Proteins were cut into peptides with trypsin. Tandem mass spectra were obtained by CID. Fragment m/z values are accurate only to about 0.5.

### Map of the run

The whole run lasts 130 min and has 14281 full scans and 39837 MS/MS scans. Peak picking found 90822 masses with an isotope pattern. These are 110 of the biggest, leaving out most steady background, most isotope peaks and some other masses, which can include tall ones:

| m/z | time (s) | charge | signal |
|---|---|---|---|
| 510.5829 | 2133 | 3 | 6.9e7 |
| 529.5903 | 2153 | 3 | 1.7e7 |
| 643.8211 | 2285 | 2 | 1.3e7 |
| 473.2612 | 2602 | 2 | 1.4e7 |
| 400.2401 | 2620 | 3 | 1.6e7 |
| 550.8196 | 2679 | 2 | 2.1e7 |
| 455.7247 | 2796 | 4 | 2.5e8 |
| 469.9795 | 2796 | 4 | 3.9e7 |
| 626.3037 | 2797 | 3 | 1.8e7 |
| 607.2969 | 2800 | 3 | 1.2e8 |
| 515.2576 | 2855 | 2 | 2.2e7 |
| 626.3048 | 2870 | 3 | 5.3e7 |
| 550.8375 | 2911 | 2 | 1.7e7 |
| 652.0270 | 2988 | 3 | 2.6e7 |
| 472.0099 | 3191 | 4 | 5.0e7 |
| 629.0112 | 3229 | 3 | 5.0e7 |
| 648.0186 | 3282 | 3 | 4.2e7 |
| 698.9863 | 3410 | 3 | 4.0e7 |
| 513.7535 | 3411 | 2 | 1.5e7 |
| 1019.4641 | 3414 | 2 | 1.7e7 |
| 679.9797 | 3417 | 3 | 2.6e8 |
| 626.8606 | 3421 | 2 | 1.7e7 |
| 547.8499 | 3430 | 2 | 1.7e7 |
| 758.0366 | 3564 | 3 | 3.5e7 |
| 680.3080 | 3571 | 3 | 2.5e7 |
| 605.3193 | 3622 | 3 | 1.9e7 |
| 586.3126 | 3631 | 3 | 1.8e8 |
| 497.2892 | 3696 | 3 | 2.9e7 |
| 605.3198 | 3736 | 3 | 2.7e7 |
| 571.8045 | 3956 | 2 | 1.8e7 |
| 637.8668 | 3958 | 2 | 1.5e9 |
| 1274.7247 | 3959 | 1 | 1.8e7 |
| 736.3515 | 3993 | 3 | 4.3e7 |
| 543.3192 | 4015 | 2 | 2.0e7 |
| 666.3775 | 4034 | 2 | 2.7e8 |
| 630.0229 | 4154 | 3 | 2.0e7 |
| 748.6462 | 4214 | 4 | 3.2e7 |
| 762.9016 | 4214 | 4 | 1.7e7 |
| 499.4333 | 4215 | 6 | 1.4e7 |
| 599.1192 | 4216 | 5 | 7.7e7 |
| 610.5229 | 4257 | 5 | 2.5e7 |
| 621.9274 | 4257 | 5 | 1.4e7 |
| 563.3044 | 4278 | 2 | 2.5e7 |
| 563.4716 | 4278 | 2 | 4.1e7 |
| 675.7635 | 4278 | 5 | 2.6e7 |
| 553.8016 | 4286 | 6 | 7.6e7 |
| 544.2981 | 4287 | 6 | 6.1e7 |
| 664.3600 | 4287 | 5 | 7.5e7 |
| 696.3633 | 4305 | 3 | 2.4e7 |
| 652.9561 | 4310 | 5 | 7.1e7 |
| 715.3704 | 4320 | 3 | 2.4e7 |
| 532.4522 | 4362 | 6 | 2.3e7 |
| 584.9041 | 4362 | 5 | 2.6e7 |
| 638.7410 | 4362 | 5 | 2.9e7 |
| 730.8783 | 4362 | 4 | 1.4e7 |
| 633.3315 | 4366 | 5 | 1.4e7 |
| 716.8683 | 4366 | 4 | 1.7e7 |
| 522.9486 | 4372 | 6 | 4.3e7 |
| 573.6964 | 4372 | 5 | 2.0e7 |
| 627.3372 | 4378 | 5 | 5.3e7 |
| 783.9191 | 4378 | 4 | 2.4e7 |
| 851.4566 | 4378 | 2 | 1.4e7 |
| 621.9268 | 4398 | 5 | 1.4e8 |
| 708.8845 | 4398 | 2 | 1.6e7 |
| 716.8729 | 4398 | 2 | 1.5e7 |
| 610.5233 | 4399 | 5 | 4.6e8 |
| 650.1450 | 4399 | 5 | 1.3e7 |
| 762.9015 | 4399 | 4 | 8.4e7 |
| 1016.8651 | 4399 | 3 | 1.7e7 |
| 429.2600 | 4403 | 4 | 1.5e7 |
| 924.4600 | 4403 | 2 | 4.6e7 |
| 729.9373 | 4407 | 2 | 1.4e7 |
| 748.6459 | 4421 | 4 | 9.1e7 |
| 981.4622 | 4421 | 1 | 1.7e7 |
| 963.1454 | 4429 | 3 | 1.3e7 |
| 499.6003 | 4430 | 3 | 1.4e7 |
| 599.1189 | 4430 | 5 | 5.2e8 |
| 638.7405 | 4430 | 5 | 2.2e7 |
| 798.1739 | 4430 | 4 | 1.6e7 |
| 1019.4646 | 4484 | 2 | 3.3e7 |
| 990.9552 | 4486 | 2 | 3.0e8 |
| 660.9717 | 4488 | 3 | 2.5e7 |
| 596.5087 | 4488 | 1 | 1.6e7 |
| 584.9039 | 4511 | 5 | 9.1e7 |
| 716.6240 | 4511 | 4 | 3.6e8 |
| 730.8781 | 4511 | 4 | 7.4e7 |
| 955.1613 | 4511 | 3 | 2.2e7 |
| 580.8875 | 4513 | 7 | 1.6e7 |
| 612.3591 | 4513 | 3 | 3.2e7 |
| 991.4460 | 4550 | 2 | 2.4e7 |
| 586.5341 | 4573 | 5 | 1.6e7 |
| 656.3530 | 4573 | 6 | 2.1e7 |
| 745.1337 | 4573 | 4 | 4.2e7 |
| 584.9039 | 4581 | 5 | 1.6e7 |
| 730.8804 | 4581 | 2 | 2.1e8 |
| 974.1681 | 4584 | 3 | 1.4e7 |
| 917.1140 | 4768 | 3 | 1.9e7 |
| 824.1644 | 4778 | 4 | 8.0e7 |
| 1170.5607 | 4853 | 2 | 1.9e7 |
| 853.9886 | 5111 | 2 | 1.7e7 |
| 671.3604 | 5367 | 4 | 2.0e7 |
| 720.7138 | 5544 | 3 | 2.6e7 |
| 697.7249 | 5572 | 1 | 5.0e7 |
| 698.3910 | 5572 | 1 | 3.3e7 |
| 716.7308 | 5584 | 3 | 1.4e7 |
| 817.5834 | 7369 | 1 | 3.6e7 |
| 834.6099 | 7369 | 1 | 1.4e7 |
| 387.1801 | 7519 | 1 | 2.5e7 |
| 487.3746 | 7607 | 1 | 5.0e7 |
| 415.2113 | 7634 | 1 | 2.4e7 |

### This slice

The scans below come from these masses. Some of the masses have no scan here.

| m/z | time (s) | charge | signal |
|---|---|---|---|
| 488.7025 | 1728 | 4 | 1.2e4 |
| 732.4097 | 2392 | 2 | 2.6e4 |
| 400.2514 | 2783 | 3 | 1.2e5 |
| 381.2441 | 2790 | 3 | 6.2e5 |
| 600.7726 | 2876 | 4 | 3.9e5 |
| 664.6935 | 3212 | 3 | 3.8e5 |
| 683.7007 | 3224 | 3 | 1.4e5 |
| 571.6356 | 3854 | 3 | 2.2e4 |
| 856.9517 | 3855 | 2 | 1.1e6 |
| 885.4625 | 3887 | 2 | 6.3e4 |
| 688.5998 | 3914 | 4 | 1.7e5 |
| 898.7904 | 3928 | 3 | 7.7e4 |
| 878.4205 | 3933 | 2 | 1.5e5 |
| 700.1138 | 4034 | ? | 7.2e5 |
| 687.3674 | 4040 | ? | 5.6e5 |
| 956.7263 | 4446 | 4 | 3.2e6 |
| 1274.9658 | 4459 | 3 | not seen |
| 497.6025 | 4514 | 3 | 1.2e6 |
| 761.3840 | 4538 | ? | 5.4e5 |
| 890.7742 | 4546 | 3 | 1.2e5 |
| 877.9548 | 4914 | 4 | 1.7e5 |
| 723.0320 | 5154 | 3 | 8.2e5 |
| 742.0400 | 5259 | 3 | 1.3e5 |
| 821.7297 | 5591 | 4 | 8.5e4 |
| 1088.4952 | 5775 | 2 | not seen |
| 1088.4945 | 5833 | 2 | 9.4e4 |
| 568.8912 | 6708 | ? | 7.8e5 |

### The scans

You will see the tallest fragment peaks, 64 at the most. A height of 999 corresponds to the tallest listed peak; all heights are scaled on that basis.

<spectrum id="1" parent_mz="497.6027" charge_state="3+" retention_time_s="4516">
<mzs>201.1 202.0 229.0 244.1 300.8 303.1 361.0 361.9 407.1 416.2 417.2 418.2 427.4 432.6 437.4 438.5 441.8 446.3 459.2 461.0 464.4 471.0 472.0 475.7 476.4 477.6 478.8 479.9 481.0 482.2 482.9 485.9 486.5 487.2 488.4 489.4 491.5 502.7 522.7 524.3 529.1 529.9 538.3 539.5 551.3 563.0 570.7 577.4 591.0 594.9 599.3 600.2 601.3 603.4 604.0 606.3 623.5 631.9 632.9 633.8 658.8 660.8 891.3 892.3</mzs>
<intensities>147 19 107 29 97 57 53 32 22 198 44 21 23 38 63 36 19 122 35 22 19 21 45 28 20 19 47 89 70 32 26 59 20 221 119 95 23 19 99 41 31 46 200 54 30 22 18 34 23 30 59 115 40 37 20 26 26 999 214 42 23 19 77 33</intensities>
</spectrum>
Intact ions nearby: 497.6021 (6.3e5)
Peak labels: y2 at 303.1, y3 at 416.2, y4 at 487.2, y5 at 600.2, y5^2 at 300.8, y11^2 at 603.4, y12^2 at 631.9, b2 at 229.0, b5 at 551.3, b9 at 891.3, b9^2 at 446.3, b11^2 at 538.3, b13^2 at 658.8, a2 at 201.1, y3+i at 417.2, y5+i at 601.3, b9+i at 892.3
Matches:
#1 DLGQDLAGVIAIQR with a sodium ion in place of a proton (+21.982 Da); the site is not settled, probable, 90%

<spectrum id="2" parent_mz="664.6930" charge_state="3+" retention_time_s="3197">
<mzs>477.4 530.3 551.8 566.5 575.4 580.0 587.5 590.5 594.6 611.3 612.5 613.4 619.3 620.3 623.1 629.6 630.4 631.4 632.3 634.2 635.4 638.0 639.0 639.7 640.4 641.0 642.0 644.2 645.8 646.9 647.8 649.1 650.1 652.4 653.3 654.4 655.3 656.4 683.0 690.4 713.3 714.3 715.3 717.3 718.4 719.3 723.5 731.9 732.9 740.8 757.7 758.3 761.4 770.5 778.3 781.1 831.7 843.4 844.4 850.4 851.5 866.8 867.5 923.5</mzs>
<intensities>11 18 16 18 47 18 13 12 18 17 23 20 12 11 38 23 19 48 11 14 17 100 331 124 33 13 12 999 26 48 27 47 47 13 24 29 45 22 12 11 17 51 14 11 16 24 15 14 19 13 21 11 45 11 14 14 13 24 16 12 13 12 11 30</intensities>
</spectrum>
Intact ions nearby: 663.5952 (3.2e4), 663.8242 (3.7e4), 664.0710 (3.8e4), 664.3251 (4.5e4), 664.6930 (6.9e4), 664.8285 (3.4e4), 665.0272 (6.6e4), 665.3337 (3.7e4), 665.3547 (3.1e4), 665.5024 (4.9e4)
Peak labels: y7 at 714.3, y8 at 843.4, b11^2 at 575.4, b12^2 at 639.7, b18^2 at 923.5, b7-H2O at 719.3, y7+i at 715.3, y8+i at 844.4
Matches:
#1 AVGPHQFLGNQEAIQAAIK, probable, 90%

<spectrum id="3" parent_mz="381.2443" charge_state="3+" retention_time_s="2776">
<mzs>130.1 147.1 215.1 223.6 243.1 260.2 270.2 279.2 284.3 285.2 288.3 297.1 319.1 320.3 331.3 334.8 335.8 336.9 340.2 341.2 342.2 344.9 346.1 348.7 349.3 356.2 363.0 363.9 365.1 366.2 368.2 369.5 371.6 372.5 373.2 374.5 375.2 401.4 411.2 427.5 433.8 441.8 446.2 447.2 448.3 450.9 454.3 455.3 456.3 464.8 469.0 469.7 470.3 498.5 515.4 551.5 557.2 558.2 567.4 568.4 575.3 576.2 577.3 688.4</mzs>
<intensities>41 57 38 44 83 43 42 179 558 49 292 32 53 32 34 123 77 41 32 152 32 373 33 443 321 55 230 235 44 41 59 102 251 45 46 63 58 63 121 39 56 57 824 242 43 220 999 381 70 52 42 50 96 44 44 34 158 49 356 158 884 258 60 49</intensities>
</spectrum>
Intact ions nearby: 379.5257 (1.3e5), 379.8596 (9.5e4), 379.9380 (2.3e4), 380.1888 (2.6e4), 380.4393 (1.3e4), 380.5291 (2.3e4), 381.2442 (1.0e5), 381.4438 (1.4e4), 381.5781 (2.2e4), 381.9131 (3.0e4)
Peak labels: y1 at 147.1, y2 at 260.2, y4 at 446.2, y5 at 575.3, y5^2 at 288.3, y6 at 688.4, y6^2 at 344.9, y8^2 at 450.9, b3 at 341.2, b4 at 454.3, b5 at 567.4, b5^2 at 284.3, b6^2 at 348.7, y1-NH3 at 130.1, y2-NH3 at 243.1, y5-H2O at 557.2, y5-H2O^2 at 279.2, y4+i at 447.2, b4+i at 455.3, y5-H2O+i at 558.2, b5+i at 568.4, y5+i at 576.2
Matches:
#1 KLVILEGELK, secure, 99%

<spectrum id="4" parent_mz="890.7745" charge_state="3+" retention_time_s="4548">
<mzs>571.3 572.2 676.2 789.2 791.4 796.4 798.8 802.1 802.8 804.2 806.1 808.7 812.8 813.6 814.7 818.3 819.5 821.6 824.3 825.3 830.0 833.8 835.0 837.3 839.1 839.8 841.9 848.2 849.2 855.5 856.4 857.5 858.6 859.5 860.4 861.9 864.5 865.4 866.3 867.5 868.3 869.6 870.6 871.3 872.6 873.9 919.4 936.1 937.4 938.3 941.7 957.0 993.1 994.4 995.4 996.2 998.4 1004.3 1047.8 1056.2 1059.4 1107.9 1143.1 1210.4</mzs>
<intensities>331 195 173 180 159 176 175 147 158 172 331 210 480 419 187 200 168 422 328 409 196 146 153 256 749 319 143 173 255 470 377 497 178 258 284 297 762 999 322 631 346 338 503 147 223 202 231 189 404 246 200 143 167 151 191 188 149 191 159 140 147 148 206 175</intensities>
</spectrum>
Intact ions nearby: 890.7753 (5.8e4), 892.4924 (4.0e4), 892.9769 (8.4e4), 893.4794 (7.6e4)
Peak labels: y6 at 676.2, y7 at 789.2, y15^2 at 839.1, y16^2 at 867.5, y19^2 at 995.4, y20^2 at 1059.4, b8 at 937.4, b17^2 at 941.7, y8-NH3 or b8-H2O at 919.4, b8+i at 938.3
Matches:
#1 (cam)-ERIPEALAGPPNDFGLFLSDDDPK, outside chance, 25%

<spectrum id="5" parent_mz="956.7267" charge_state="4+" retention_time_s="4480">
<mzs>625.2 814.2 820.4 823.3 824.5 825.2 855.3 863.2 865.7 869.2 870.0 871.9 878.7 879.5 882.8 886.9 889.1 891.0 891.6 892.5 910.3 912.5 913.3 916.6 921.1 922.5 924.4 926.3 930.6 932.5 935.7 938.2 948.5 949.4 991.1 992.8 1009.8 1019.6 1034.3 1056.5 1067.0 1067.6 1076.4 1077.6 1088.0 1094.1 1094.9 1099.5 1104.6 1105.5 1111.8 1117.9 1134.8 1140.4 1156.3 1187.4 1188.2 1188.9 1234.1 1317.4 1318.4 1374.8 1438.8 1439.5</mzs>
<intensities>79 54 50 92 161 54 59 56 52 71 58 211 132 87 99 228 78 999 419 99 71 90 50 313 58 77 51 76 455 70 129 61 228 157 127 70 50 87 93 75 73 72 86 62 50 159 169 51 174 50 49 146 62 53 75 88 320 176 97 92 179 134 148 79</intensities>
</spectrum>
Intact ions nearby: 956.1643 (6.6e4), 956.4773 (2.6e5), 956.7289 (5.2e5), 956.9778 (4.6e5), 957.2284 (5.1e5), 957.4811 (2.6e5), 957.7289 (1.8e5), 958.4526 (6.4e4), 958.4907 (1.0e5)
Peak labels: y5 at 625.2, y8 at 948.5, y9 at 1076.4, y18^2 at 991.1, y31^3 at 1117.9, b16^2 at 871.9, b17^2 at 922.5, b23^2 at 1234.1, b23^3 at 823.3, b25^2 at 1318.4, b26^2 at 1374.8, b27^2 at 1438.8, y8-H2O at 930.6, y33^3 or b33^3 at 1188.2, y8+i at 949.4
Matches:
#1 DFPIAN(deam)GDRQ(deam)SPVDIDTATAQHDPALQPLLISYDK, outside chance, 30%
#2 DFPIAN(deam)GDRQSPVDIDTATAQHDPALQPLLISYDK via the M+1 peak, outside chance, 25%
A deamidated peptide is hard to tell from a heavier isotope of the unmodified one.

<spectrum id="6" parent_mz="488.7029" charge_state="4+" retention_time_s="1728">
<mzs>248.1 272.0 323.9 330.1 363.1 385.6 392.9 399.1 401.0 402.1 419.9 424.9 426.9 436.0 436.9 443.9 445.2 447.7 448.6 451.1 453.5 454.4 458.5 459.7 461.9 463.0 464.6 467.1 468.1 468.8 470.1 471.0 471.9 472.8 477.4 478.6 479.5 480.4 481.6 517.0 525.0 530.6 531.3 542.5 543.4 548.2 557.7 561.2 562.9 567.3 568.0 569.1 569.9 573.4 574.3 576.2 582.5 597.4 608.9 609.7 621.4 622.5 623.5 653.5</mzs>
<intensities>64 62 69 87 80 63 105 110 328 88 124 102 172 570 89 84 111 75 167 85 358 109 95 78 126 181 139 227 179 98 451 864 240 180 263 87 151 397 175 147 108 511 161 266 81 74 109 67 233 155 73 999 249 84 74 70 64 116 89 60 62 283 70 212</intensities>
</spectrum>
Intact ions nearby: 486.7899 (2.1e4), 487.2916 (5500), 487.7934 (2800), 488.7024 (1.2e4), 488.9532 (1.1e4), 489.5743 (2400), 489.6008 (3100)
Peak labels: y4 at 548.2, y9^2 at 582.5, y11^2 at 653.5, y11^3 at 436.0, y13^3 at 530.6, b3 at 363.1, b9^2 at 517.0, y14^3 or b14^3 at 569.1
Matches:
#1 SC(cam)DFHAAENNEEHYTK, probable, 95%

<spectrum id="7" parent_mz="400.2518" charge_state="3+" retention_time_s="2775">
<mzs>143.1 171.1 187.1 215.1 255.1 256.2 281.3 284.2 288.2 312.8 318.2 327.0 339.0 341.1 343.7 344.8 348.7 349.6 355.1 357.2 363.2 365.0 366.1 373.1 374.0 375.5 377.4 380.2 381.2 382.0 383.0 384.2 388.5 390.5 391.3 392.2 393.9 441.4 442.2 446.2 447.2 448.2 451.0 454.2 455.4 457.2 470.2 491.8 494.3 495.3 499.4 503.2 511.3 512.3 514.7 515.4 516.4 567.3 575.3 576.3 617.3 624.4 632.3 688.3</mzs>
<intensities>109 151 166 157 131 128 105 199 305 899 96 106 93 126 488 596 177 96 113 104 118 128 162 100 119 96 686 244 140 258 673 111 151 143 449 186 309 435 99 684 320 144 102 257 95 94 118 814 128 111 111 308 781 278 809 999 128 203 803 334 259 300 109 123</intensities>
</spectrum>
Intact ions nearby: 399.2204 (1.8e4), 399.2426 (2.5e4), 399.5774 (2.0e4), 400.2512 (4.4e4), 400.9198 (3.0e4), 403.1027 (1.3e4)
Peak labels: y4 at 446.2, y5 at 575.3, y5^2 at 288.2, y6 at 688.3, y6^2 at 344.8, y8^2 at 451.0, b4 at 511.3, b5 at 624.4, b5^2 at 312.8, b6^2 at 377.4, b8^2 at 470.2, b3-H2O at 380.2, b4-NH3 at 494.3, b4+i at 512.3, y5+i at 576.3
Matches:
#1 (cam)-KLVILEGELK, uncertain, 40%
#2 K(cam)LVILEGELK, outside chance, 15%
The fragments leave the site open.

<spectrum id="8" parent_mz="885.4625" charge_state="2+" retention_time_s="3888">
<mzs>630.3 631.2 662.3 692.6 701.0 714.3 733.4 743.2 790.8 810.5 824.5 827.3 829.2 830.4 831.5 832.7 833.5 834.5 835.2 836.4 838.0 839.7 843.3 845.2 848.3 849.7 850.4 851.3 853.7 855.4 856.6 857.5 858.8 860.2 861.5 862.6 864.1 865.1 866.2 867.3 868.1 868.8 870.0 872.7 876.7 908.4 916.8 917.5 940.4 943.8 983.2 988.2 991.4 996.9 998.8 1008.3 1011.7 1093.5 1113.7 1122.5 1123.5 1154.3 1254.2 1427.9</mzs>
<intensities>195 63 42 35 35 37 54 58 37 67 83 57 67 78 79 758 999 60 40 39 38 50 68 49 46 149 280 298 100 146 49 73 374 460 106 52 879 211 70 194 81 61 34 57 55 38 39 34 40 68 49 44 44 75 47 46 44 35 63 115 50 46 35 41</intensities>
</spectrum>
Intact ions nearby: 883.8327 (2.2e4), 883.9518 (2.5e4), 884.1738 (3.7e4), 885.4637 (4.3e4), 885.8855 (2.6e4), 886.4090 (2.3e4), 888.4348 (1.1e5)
Peak labels: y6 at 630.3, y8 at 830.4, y11 at 1113.7, y14 at 1427.9, b6 at 714.3, b7 at 827.3, b8 at 940.4, b10-H2O at 1122.5, y6+i at 631.2
Matches:
#1 (cam)-WVQGEGILSLPEGTAR, uncertain, 40%

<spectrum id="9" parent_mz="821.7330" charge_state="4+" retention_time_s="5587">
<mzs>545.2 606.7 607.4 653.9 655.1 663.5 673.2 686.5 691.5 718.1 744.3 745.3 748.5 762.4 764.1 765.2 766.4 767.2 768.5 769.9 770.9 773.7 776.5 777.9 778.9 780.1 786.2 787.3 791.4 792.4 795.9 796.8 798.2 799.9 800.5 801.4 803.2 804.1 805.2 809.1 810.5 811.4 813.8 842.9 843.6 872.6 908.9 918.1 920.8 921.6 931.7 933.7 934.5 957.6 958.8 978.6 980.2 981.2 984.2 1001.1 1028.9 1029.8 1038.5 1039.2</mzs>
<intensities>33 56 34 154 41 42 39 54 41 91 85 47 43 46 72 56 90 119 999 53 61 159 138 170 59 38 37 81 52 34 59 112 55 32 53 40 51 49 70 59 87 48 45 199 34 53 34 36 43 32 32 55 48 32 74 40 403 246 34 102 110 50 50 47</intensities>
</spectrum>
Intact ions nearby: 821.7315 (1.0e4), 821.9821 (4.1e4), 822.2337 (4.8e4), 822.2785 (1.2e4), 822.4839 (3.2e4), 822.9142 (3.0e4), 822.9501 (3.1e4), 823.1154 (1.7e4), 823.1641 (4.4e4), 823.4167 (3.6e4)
Peak labels: y19^2 at 980.2, y19^3 at 653.9, y29^3 at 1028.9, b19^2 at 1001.1, b7-H2O at 768.5
Matches:
#1 VTSEVNRLLAELPASVHALTGVDLSKIPLIK, probable, 90%

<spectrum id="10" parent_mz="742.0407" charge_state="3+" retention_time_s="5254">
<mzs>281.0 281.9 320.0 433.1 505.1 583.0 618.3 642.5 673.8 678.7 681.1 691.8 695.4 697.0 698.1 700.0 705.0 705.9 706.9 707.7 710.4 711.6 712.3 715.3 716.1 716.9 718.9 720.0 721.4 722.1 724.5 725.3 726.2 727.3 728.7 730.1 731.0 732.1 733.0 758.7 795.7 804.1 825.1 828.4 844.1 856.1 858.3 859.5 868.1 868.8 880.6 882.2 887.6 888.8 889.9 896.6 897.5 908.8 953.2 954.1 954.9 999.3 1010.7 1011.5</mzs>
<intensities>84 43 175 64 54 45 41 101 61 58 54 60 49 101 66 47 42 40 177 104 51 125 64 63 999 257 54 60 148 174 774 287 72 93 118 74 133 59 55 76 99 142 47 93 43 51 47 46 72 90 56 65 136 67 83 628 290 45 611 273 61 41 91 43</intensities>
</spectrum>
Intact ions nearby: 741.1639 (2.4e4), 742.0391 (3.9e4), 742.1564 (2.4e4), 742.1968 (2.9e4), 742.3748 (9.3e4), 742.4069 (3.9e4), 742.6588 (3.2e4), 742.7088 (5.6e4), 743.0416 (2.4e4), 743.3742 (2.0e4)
Peak labels: y10^2 at 583.0, y12^2 at 697.0, y14^2 at 804.1, y15^2 at 868.1, y16^2 at 896.6, y17^2 at 953.2, y18^2 at 1010.7, b2 at 320.0, b6-H2O at 715.3, b14^2 or y14-NH3^2 at 795.7, b16^2 or y16-H2O^2 at 887.6
Matches:
#1 (cam)-FDLGQDVIDFTGHSLALYR, favoured, 75%
#2 FD(cam)LGQDVIDFTGHSLALYR, outside chance, 10%
The fragments leave the site open.

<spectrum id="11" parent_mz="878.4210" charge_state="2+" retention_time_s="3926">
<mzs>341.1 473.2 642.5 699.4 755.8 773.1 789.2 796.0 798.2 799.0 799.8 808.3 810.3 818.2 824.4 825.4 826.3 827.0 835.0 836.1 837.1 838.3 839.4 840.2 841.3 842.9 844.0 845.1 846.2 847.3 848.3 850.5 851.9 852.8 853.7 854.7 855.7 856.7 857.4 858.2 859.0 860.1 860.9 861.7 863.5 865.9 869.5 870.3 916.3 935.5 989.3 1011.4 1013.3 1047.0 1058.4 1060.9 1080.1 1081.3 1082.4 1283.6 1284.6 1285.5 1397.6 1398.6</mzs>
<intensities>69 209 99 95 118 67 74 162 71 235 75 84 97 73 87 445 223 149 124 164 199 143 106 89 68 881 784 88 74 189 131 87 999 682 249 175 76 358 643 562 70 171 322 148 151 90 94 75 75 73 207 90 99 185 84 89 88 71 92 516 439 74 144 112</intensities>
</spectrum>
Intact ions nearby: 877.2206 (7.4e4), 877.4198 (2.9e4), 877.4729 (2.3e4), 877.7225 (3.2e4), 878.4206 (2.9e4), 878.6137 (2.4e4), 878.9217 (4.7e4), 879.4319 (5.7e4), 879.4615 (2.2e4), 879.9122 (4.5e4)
Peak labels: y8 at 1058.4, y10 at 1283.6, y10^2 at 642.5, y11 at 1397.6, y11^2 at 699.4, y12^2 at 755.8, b4 at 473.2, b3-H2O at 341.1, precursor-H2O^2 at 869.5, y10+i at 1284.6, y11+i at 1398.6
Matches:
#1 (cam)-STLNPQWNESFTFK, outside chance, 30%

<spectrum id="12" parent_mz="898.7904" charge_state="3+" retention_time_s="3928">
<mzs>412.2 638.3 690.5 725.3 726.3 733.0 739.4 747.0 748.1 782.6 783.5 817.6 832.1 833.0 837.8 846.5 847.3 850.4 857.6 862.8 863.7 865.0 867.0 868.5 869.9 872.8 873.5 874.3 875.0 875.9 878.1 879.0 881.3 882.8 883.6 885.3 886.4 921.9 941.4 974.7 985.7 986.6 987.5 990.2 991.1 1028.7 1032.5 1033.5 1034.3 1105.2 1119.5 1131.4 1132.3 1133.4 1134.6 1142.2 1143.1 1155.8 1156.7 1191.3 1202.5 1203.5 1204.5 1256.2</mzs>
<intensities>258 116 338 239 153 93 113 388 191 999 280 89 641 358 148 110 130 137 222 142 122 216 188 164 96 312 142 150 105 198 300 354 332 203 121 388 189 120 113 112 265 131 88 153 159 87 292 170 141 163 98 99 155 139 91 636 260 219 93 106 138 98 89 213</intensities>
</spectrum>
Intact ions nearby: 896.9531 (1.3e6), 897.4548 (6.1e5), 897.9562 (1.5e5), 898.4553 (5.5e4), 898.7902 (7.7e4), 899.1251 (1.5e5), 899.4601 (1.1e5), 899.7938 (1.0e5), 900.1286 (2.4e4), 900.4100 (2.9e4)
Peak labels: y4 at 412.2, y6 at 638.3, y7 at 725.3, y8 at 885.3, y9 at 1032.5, y10 at 1131.4, y11 at 1202.5, y15^2 at 865.0, y16^2 at 921.9, y17^2 at 990.2, y19^2 at 1105.2, y20^2 at 1155.8, y21^2 at 1191.3, b12^2 at 690.5, b13^2 at 747.0, b14^2 at 782.6, b15^2 at 832.1, b17^2 at 985.7, b20^2 at 1142.2, y8+i at 886.4, y9+i at 1033.5, y11+i at 1203.5
Matches:
#1 ALEATTEHIRQELAVFC(cam)SPEPPAK, secure, 99%

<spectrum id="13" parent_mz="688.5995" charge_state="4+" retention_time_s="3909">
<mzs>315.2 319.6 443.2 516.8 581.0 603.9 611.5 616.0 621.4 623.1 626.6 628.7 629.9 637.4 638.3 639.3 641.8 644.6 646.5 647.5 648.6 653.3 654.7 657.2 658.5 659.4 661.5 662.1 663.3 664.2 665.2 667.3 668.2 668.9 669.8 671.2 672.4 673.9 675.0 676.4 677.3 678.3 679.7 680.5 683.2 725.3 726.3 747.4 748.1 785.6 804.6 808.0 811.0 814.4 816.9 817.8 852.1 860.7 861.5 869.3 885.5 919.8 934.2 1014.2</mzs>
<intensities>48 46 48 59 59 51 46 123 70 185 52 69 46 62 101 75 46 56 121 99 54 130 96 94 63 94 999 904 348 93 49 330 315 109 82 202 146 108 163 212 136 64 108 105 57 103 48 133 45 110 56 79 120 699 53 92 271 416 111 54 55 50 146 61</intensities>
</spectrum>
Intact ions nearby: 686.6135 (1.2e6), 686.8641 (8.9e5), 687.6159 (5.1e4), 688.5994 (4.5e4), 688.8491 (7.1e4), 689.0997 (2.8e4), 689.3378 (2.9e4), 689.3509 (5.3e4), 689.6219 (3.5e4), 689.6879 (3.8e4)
Peak labels: no ion series assigned
Matches: not identified

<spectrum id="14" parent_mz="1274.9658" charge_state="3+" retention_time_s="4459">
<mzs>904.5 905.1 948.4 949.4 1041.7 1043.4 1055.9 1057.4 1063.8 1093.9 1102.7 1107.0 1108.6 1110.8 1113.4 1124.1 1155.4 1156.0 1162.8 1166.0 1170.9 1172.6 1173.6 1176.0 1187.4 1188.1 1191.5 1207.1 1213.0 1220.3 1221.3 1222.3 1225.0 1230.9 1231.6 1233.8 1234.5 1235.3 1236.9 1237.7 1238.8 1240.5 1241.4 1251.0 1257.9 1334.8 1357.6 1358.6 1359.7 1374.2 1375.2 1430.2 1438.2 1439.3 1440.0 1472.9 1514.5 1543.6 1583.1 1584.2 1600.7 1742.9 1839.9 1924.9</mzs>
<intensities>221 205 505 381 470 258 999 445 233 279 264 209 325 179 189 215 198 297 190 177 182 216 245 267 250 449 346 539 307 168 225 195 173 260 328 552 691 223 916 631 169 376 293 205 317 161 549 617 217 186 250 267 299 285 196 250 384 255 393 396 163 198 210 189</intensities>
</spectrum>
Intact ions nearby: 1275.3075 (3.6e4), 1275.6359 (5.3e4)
Peak labels: y8 at 948.4, y12 at 1357.6, y13 at 1472.9, y16^2 at 905.1, y19^2 at 1041.7, y21^2 at 1156.0, y22^2 at 1213.0, y29^2 at 1583.1, y29^3 at 1055.9, y34^3 at 1236.9, b20^2 at 1043.4, b22^2 at 1176.0, b23^2 at 1233.8, b26^2 at 1374.2, b27^2 at 1438.2, b29^2 at 1543.6, y10-NH3 at 1172.6, y8+i at 949.4
Matches:
#1 DFPIAN(deam)GDRQSPVDIDTATAQHDPALQPLLISYDK, uncertain, 60%
#2 DFPIANGDRQ(deam)SPVDIDTATAQHDPALQPLLISYDK, outside chance, 10%
The fragments leave the site open.

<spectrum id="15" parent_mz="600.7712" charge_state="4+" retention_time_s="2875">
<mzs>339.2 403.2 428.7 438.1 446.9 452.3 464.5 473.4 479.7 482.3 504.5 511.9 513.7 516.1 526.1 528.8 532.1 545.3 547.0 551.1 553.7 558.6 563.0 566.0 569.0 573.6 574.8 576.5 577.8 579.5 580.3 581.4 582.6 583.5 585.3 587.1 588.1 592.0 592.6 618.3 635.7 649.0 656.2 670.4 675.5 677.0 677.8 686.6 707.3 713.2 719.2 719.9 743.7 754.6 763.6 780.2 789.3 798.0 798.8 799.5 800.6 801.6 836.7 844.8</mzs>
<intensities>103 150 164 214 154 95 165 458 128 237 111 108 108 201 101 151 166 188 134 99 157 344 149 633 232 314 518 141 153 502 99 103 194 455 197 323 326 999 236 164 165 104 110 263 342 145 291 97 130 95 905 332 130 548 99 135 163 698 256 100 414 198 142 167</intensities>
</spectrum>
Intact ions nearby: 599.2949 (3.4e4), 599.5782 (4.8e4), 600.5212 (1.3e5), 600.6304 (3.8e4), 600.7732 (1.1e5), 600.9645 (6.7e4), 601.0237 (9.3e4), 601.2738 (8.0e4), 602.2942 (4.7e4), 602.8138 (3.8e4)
Peak labels: y11^2 at 675.5, y13^2 at 754.6, y14^2 at 798.0, b7^2 at 446.9, y10^2 or y16^3 at 618.3, y12^2 or y18^3 at 719.2
Matches:
#1 DERFEQSASNFYQQQAEGHK via the M+1 peak, favoured, 70%

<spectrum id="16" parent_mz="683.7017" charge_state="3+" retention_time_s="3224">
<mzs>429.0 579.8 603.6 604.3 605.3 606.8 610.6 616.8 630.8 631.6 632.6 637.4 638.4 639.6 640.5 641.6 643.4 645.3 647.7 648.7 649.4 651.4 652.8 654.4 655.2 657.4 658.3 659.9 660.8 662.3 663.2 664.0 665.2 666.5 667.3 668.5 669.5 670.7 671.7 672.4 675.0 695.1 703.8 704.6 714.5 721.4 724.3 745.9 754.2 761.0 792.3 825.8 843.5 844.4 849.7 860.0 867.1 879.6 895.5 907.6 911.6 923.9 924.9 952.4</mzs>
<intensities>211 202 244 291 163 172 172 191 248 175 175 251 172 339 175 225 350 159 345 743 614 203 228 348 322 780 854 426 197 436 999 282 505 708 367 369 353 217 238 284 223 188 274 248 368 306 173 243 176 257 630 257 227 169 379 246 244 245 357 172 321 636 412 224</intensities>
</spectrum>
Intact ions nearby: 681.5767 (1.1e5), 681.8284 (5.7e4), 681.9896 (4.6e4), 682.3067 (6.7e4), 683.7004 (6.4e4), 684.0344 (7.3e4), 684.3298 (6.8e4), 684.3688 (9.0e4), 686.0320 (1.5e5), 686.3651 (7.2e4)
Compared with scan 2, this peptide measures about 57.03 Da heavier. Shared peaks include scan 2's y7 and y8. Shifted by that mass, divided by the ion's charge: that scan's b12^2 to 668.5.
Peak labels: y6 at 643.4, y7 at 714.5, y8 at 843.5, y17^2 at 911.6, b8 at 907.6, b12^2 at 668.5, b13^2 at 703.8, b16^2 at 860.0, b17^2 at 895.5
Matches:
#1 (cam)-AVGPHQFLGNQEAIQAAIK, favoured, 65%

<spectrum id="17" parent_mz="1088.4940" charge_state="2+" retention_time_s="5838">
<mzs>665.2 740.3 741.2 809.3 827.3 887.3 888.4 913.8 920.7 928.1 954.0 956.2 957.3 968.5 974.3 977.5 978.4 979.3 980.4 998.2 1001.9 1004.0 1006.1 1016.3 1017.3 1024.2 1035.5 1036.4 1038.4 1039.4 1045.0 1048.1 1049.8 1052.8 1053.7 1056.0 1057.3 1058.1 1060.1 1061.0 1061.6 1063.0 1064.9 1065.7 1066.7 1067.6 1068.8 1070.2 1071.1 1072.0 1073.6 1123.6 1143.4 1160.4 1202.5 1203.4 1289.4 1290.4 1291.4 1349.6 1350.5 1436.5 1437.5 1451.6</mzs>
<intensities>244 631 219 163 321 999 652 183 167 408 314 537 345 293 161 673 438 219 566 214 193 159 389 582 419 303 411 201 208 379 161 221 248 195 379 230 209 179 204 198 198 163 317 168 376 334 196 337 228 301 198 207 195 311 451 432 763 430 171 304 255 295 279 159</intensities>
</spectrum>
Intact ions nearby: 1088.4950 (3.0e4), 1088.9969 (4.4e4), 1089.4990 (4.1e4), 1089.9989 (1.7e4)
Peak labels: y7 at 740.3, y8 at 887.3, y9 at 1016.3, y10 at 1202.5, y11 at 1349.6, b6 at 827.3, b7 at 974.3, b8 at 1160.4, b9 at 1289.4, b10 at 1436.5, b15^2 at 977.5, b6-H2O at 809.3, b7-H2O at 956.2, b8-NH3 at 1143.4, y7+i at 741.2, y8+i at 888.4, b7-H2O+i at 957.3, y9+i at 1017.3, y10+i at 1203.4, b9+i at 1290.4, y11+i at 1350.5, b10+i at 1437.5
Matches:
#1 (cam)-YFDDQTFWEFPHLAVGF, uncertain, 60%
#2 YFDD(cam)QTFWEFPHLAVGF, outside chance, 5%
#3 YFD(cam)DQTFWEFPHLAVGF, outside chance, 5%
The fragments leave the site open.

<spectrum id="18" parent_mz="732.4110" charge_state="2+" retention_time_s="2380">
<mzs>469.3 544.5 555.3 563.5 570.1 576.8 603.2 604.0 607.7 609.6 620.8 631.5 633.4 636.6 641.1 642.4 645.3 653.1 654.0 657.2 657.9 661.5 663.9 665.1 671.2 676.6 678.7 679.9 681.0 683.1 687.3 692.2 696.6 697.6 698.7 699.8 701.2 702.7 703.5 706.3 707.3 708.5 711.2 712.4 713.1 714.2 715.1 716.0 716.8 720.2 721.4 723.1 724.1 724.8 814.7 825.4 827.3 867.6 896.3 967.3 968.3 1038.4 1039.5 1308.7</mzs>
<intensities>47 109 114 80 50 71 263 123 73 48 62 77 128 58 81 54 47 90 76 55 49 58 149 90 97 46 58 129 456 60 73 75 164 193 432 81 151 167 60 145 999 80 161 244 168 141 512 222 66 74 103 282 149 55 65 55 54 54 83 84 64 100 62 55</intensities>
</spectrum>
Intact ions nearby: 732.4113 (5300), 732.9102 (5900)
Peak labels: y5 at 712.4, y6 at 825.4, y7 at 896.3, y8 at 967.3, y9 at 1038.4, y12^2 at 633.4, b13 at 1308.7, a6 at 469.3, y8+i at 968.3, y9+i at 1039.5
Matches:
#1 VVAGVAAALAH(cam)KYH, outside chance, 25%
#2 VVAGVAAALAHKYH(cam), outside chance, 5%
#3 VVAGVAAALAHK(cam)YH, outside chance, 5%
The fragments leave the site open.

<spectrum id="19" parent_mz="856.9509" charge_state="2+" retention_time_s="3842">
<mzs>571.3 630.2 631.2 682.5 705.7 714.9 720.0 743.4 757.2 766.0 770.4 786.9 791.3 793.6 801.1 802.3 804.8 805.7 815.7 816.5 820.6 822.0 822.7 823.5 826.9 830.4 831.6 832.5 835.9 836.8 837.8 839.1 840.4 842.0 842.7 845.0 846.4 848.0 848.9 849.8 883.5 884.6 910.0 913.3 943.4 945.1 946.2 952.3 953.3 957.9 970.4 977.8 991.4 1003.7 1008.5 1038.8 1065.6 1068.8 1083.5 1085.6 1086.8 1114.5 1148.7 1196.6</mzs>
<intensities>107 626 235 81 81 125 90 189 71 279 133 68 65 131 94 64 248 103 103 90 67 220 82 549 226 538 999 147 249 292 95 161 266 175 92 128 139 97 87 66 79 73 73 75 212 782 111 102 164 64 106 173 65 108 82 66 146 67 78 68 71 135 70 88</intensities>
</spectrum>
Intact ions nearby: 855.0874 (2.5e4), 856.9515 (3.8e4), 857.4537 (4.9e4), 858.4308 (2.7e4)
Peak labels: y6 at 630.2, y7 at 743.4, y8 at 830.4, y9 at 943.4, b7 at 770.4, b8 at 883.5, b9 at 970.4, b10 at 1083.5, b10-H2O at 1065.6, precursor-H2O^2 at 848.0, y6+i at 631.2
Matches:
#1 WVQGEGILSLPEGTAR, probable, 90%

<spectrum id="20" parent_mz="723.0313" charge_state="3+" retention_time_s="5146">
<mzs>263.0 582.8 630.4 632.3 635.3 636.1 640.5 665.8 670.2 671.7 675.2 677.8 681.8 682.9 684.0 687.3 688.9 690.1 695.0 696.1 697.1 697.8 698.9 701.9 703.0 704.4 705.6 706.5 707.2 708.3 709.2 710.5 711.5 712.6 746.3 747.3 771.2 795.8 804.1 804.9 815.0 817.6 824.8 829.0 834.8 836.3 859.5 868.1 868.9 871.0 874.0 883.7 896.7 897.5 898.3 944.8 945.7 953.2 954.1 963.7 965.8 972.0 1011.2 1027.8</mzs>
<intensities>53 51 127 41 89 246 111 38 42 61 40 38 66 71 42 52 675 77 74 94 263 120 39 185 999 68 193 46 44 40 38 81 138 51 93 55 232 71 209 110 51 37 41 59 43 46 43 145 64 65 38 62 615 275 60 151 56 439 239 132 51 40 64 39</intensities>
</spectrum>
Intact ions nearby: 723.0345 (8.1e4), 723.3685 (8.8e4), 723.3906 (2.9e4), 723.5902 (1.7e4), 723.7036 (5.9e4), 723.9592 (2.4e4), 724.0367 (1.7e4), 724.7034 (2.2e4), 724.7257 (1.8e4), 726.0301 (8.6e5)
Peak labels: y5 at 635.3, y10^2 at 582.8, y11^2 at 640.5, y12^2 at 697.1, y13^2 at 746.3, y14^2 at 804.1, y15^2 at 868.1, y16^2 at 896.7, y17^2 at 953.2, b2 at 263.0, y6-H2O at 704.4
Matches:
#1 FDLGQDVIDFTGHSLALYR, secure, 99%

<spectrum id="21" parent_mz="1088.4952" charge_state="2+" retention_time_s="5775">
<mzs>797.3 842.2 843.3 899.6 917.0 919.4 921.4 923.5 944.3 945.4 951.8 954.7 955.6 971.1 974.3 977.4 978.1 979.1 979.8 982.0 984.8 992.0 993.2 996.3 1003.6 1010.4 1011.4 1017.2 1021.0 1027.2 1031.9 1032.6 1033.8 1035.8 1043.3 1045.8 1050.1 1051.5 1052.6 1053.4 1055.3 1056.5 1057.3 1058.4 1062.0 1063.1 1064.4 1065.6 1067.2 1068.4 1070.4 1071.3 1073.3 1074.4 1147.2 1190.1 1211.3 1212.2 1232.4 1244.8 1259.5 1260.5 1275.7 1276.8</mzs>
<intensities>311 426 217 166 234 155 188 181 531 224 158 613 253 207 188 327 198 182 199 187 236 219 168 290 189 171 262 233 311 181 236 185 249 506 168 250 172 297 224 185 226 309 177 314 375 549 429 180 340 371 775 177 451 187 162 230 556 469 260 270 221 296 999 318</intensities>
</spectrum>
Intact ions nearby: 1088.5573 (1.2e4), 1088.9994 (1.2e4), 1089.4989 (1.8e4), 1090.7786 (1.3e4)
Peak labels: y7 at 797.3, y8 at 944.3, y9 at 1073.3, y10 at 1259.5, b9 at 1232.4, y8+i at 945.4, y9+i at 1074.4
Matches:
#1 YFDDQTFWEFPH(cam)LAVGF, outside chance, 30%

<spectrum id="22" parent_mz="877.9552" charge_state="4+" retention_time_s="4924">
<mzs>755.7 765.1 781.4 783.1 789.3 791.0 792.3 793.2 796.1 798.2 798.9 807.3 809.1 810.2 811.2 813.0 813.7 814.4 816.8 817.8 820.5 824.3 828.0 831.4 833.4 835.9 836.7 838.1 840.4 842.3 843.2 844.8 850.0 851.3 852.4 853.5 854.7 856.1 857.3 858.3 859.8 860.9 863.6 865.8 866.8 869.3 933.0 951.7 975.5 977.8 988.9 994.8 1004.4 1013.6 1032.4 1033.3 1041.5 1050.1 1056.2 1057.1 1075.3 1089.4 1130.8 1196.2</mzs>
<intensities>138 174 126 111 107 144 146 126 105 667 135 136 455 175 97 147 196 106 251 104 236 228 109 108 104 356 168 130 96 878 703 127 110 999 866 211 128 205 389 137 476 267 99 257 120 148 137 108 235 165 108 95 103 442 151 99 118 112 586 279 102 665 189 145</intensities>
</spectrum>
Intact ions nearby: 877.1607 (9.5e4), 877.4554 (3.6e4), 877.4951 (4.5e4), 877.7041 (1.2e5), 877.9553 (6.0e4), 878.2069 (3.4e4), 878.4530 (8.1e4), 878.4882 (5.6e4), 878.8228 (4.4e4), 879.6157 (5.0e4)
Peak labels: no ion series assigned
Matches: unknown

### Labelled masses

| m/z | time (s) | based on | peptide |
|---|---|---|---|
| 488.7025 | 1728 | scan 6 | SC(cam)DFHAAENNEEHYTK |
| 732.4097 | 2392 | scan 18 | VVAGVAAALAH(cam)KYH (only a guess) |
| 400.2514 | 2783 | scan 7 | (cam)-KLVILEGELK (only a guess) |
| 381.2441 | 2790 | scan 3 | KLVILEGELK |
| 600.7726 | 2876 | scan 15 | DERFEQSASNFYQQQAEGHK via the M+1 peak (uncertain) |
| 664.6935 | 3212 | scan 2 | AVGPHQFLGNQEAIQAAIK |
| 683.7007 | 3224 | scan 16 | (cam)-AVGPHQFLGNQEAIQAAIK (uncertain) |
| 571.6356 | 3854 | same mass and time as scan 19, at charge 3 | WVQGEGILSLPEGTAR |
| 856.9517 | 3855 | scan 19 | WVQGEGILSLPEGTAR |
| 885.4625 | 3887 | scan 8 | (cam)-WVQGEGILSLPEGTAR (only a guess) |
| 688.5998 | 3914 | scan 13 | unassigned |
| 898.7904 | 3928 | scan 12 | ALEATTEHIRQELAVFC(cam)SPEPPAK |
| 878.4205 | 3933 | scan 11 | (cam)-STLNPQWNESFTFK (only a guess) |
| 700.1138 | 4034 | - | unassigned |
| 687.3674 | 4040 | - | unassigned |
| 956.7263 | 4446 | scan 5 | DFPIAN(deam)GDRQ(deam)SPVDIDTATAQHDPALQPLLISYDK (only a guess) |
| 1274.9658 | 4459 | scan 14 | DFPIAN(deam)GDRQSPVDIDTATAQHDPALQPLLISYDK (uncertain) |
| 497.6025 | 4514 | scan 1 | DLGQDLAGVIAIQR and a sodium ion in place of a proton (+21.982 Da), position not fixed by the fragments |
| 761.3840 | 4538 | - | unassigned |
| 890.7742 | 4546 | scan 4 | (cam)-ERIPEALAGPPNDFGLFLSDDDPK (only a guess) |
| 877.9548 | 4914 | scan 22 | unassigned |
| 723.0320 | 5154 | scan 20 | FDLGQDVIDFTGHSLALYR |
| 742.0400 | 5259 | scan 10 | (cam)-FDLGQDVIDFTGHSLALYR (site uncertain) |
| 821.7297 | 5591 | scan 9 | VTSEVNRLLAELPASVHALTGVDLSKIPLIK |
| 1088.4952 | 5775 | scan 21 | YFDDQTFWEFPH(cam)LAVGF (only a guess) |
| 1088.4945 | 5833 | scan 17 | (cam)-YFDDQTFWEFPHLAVGF (uncertain) |
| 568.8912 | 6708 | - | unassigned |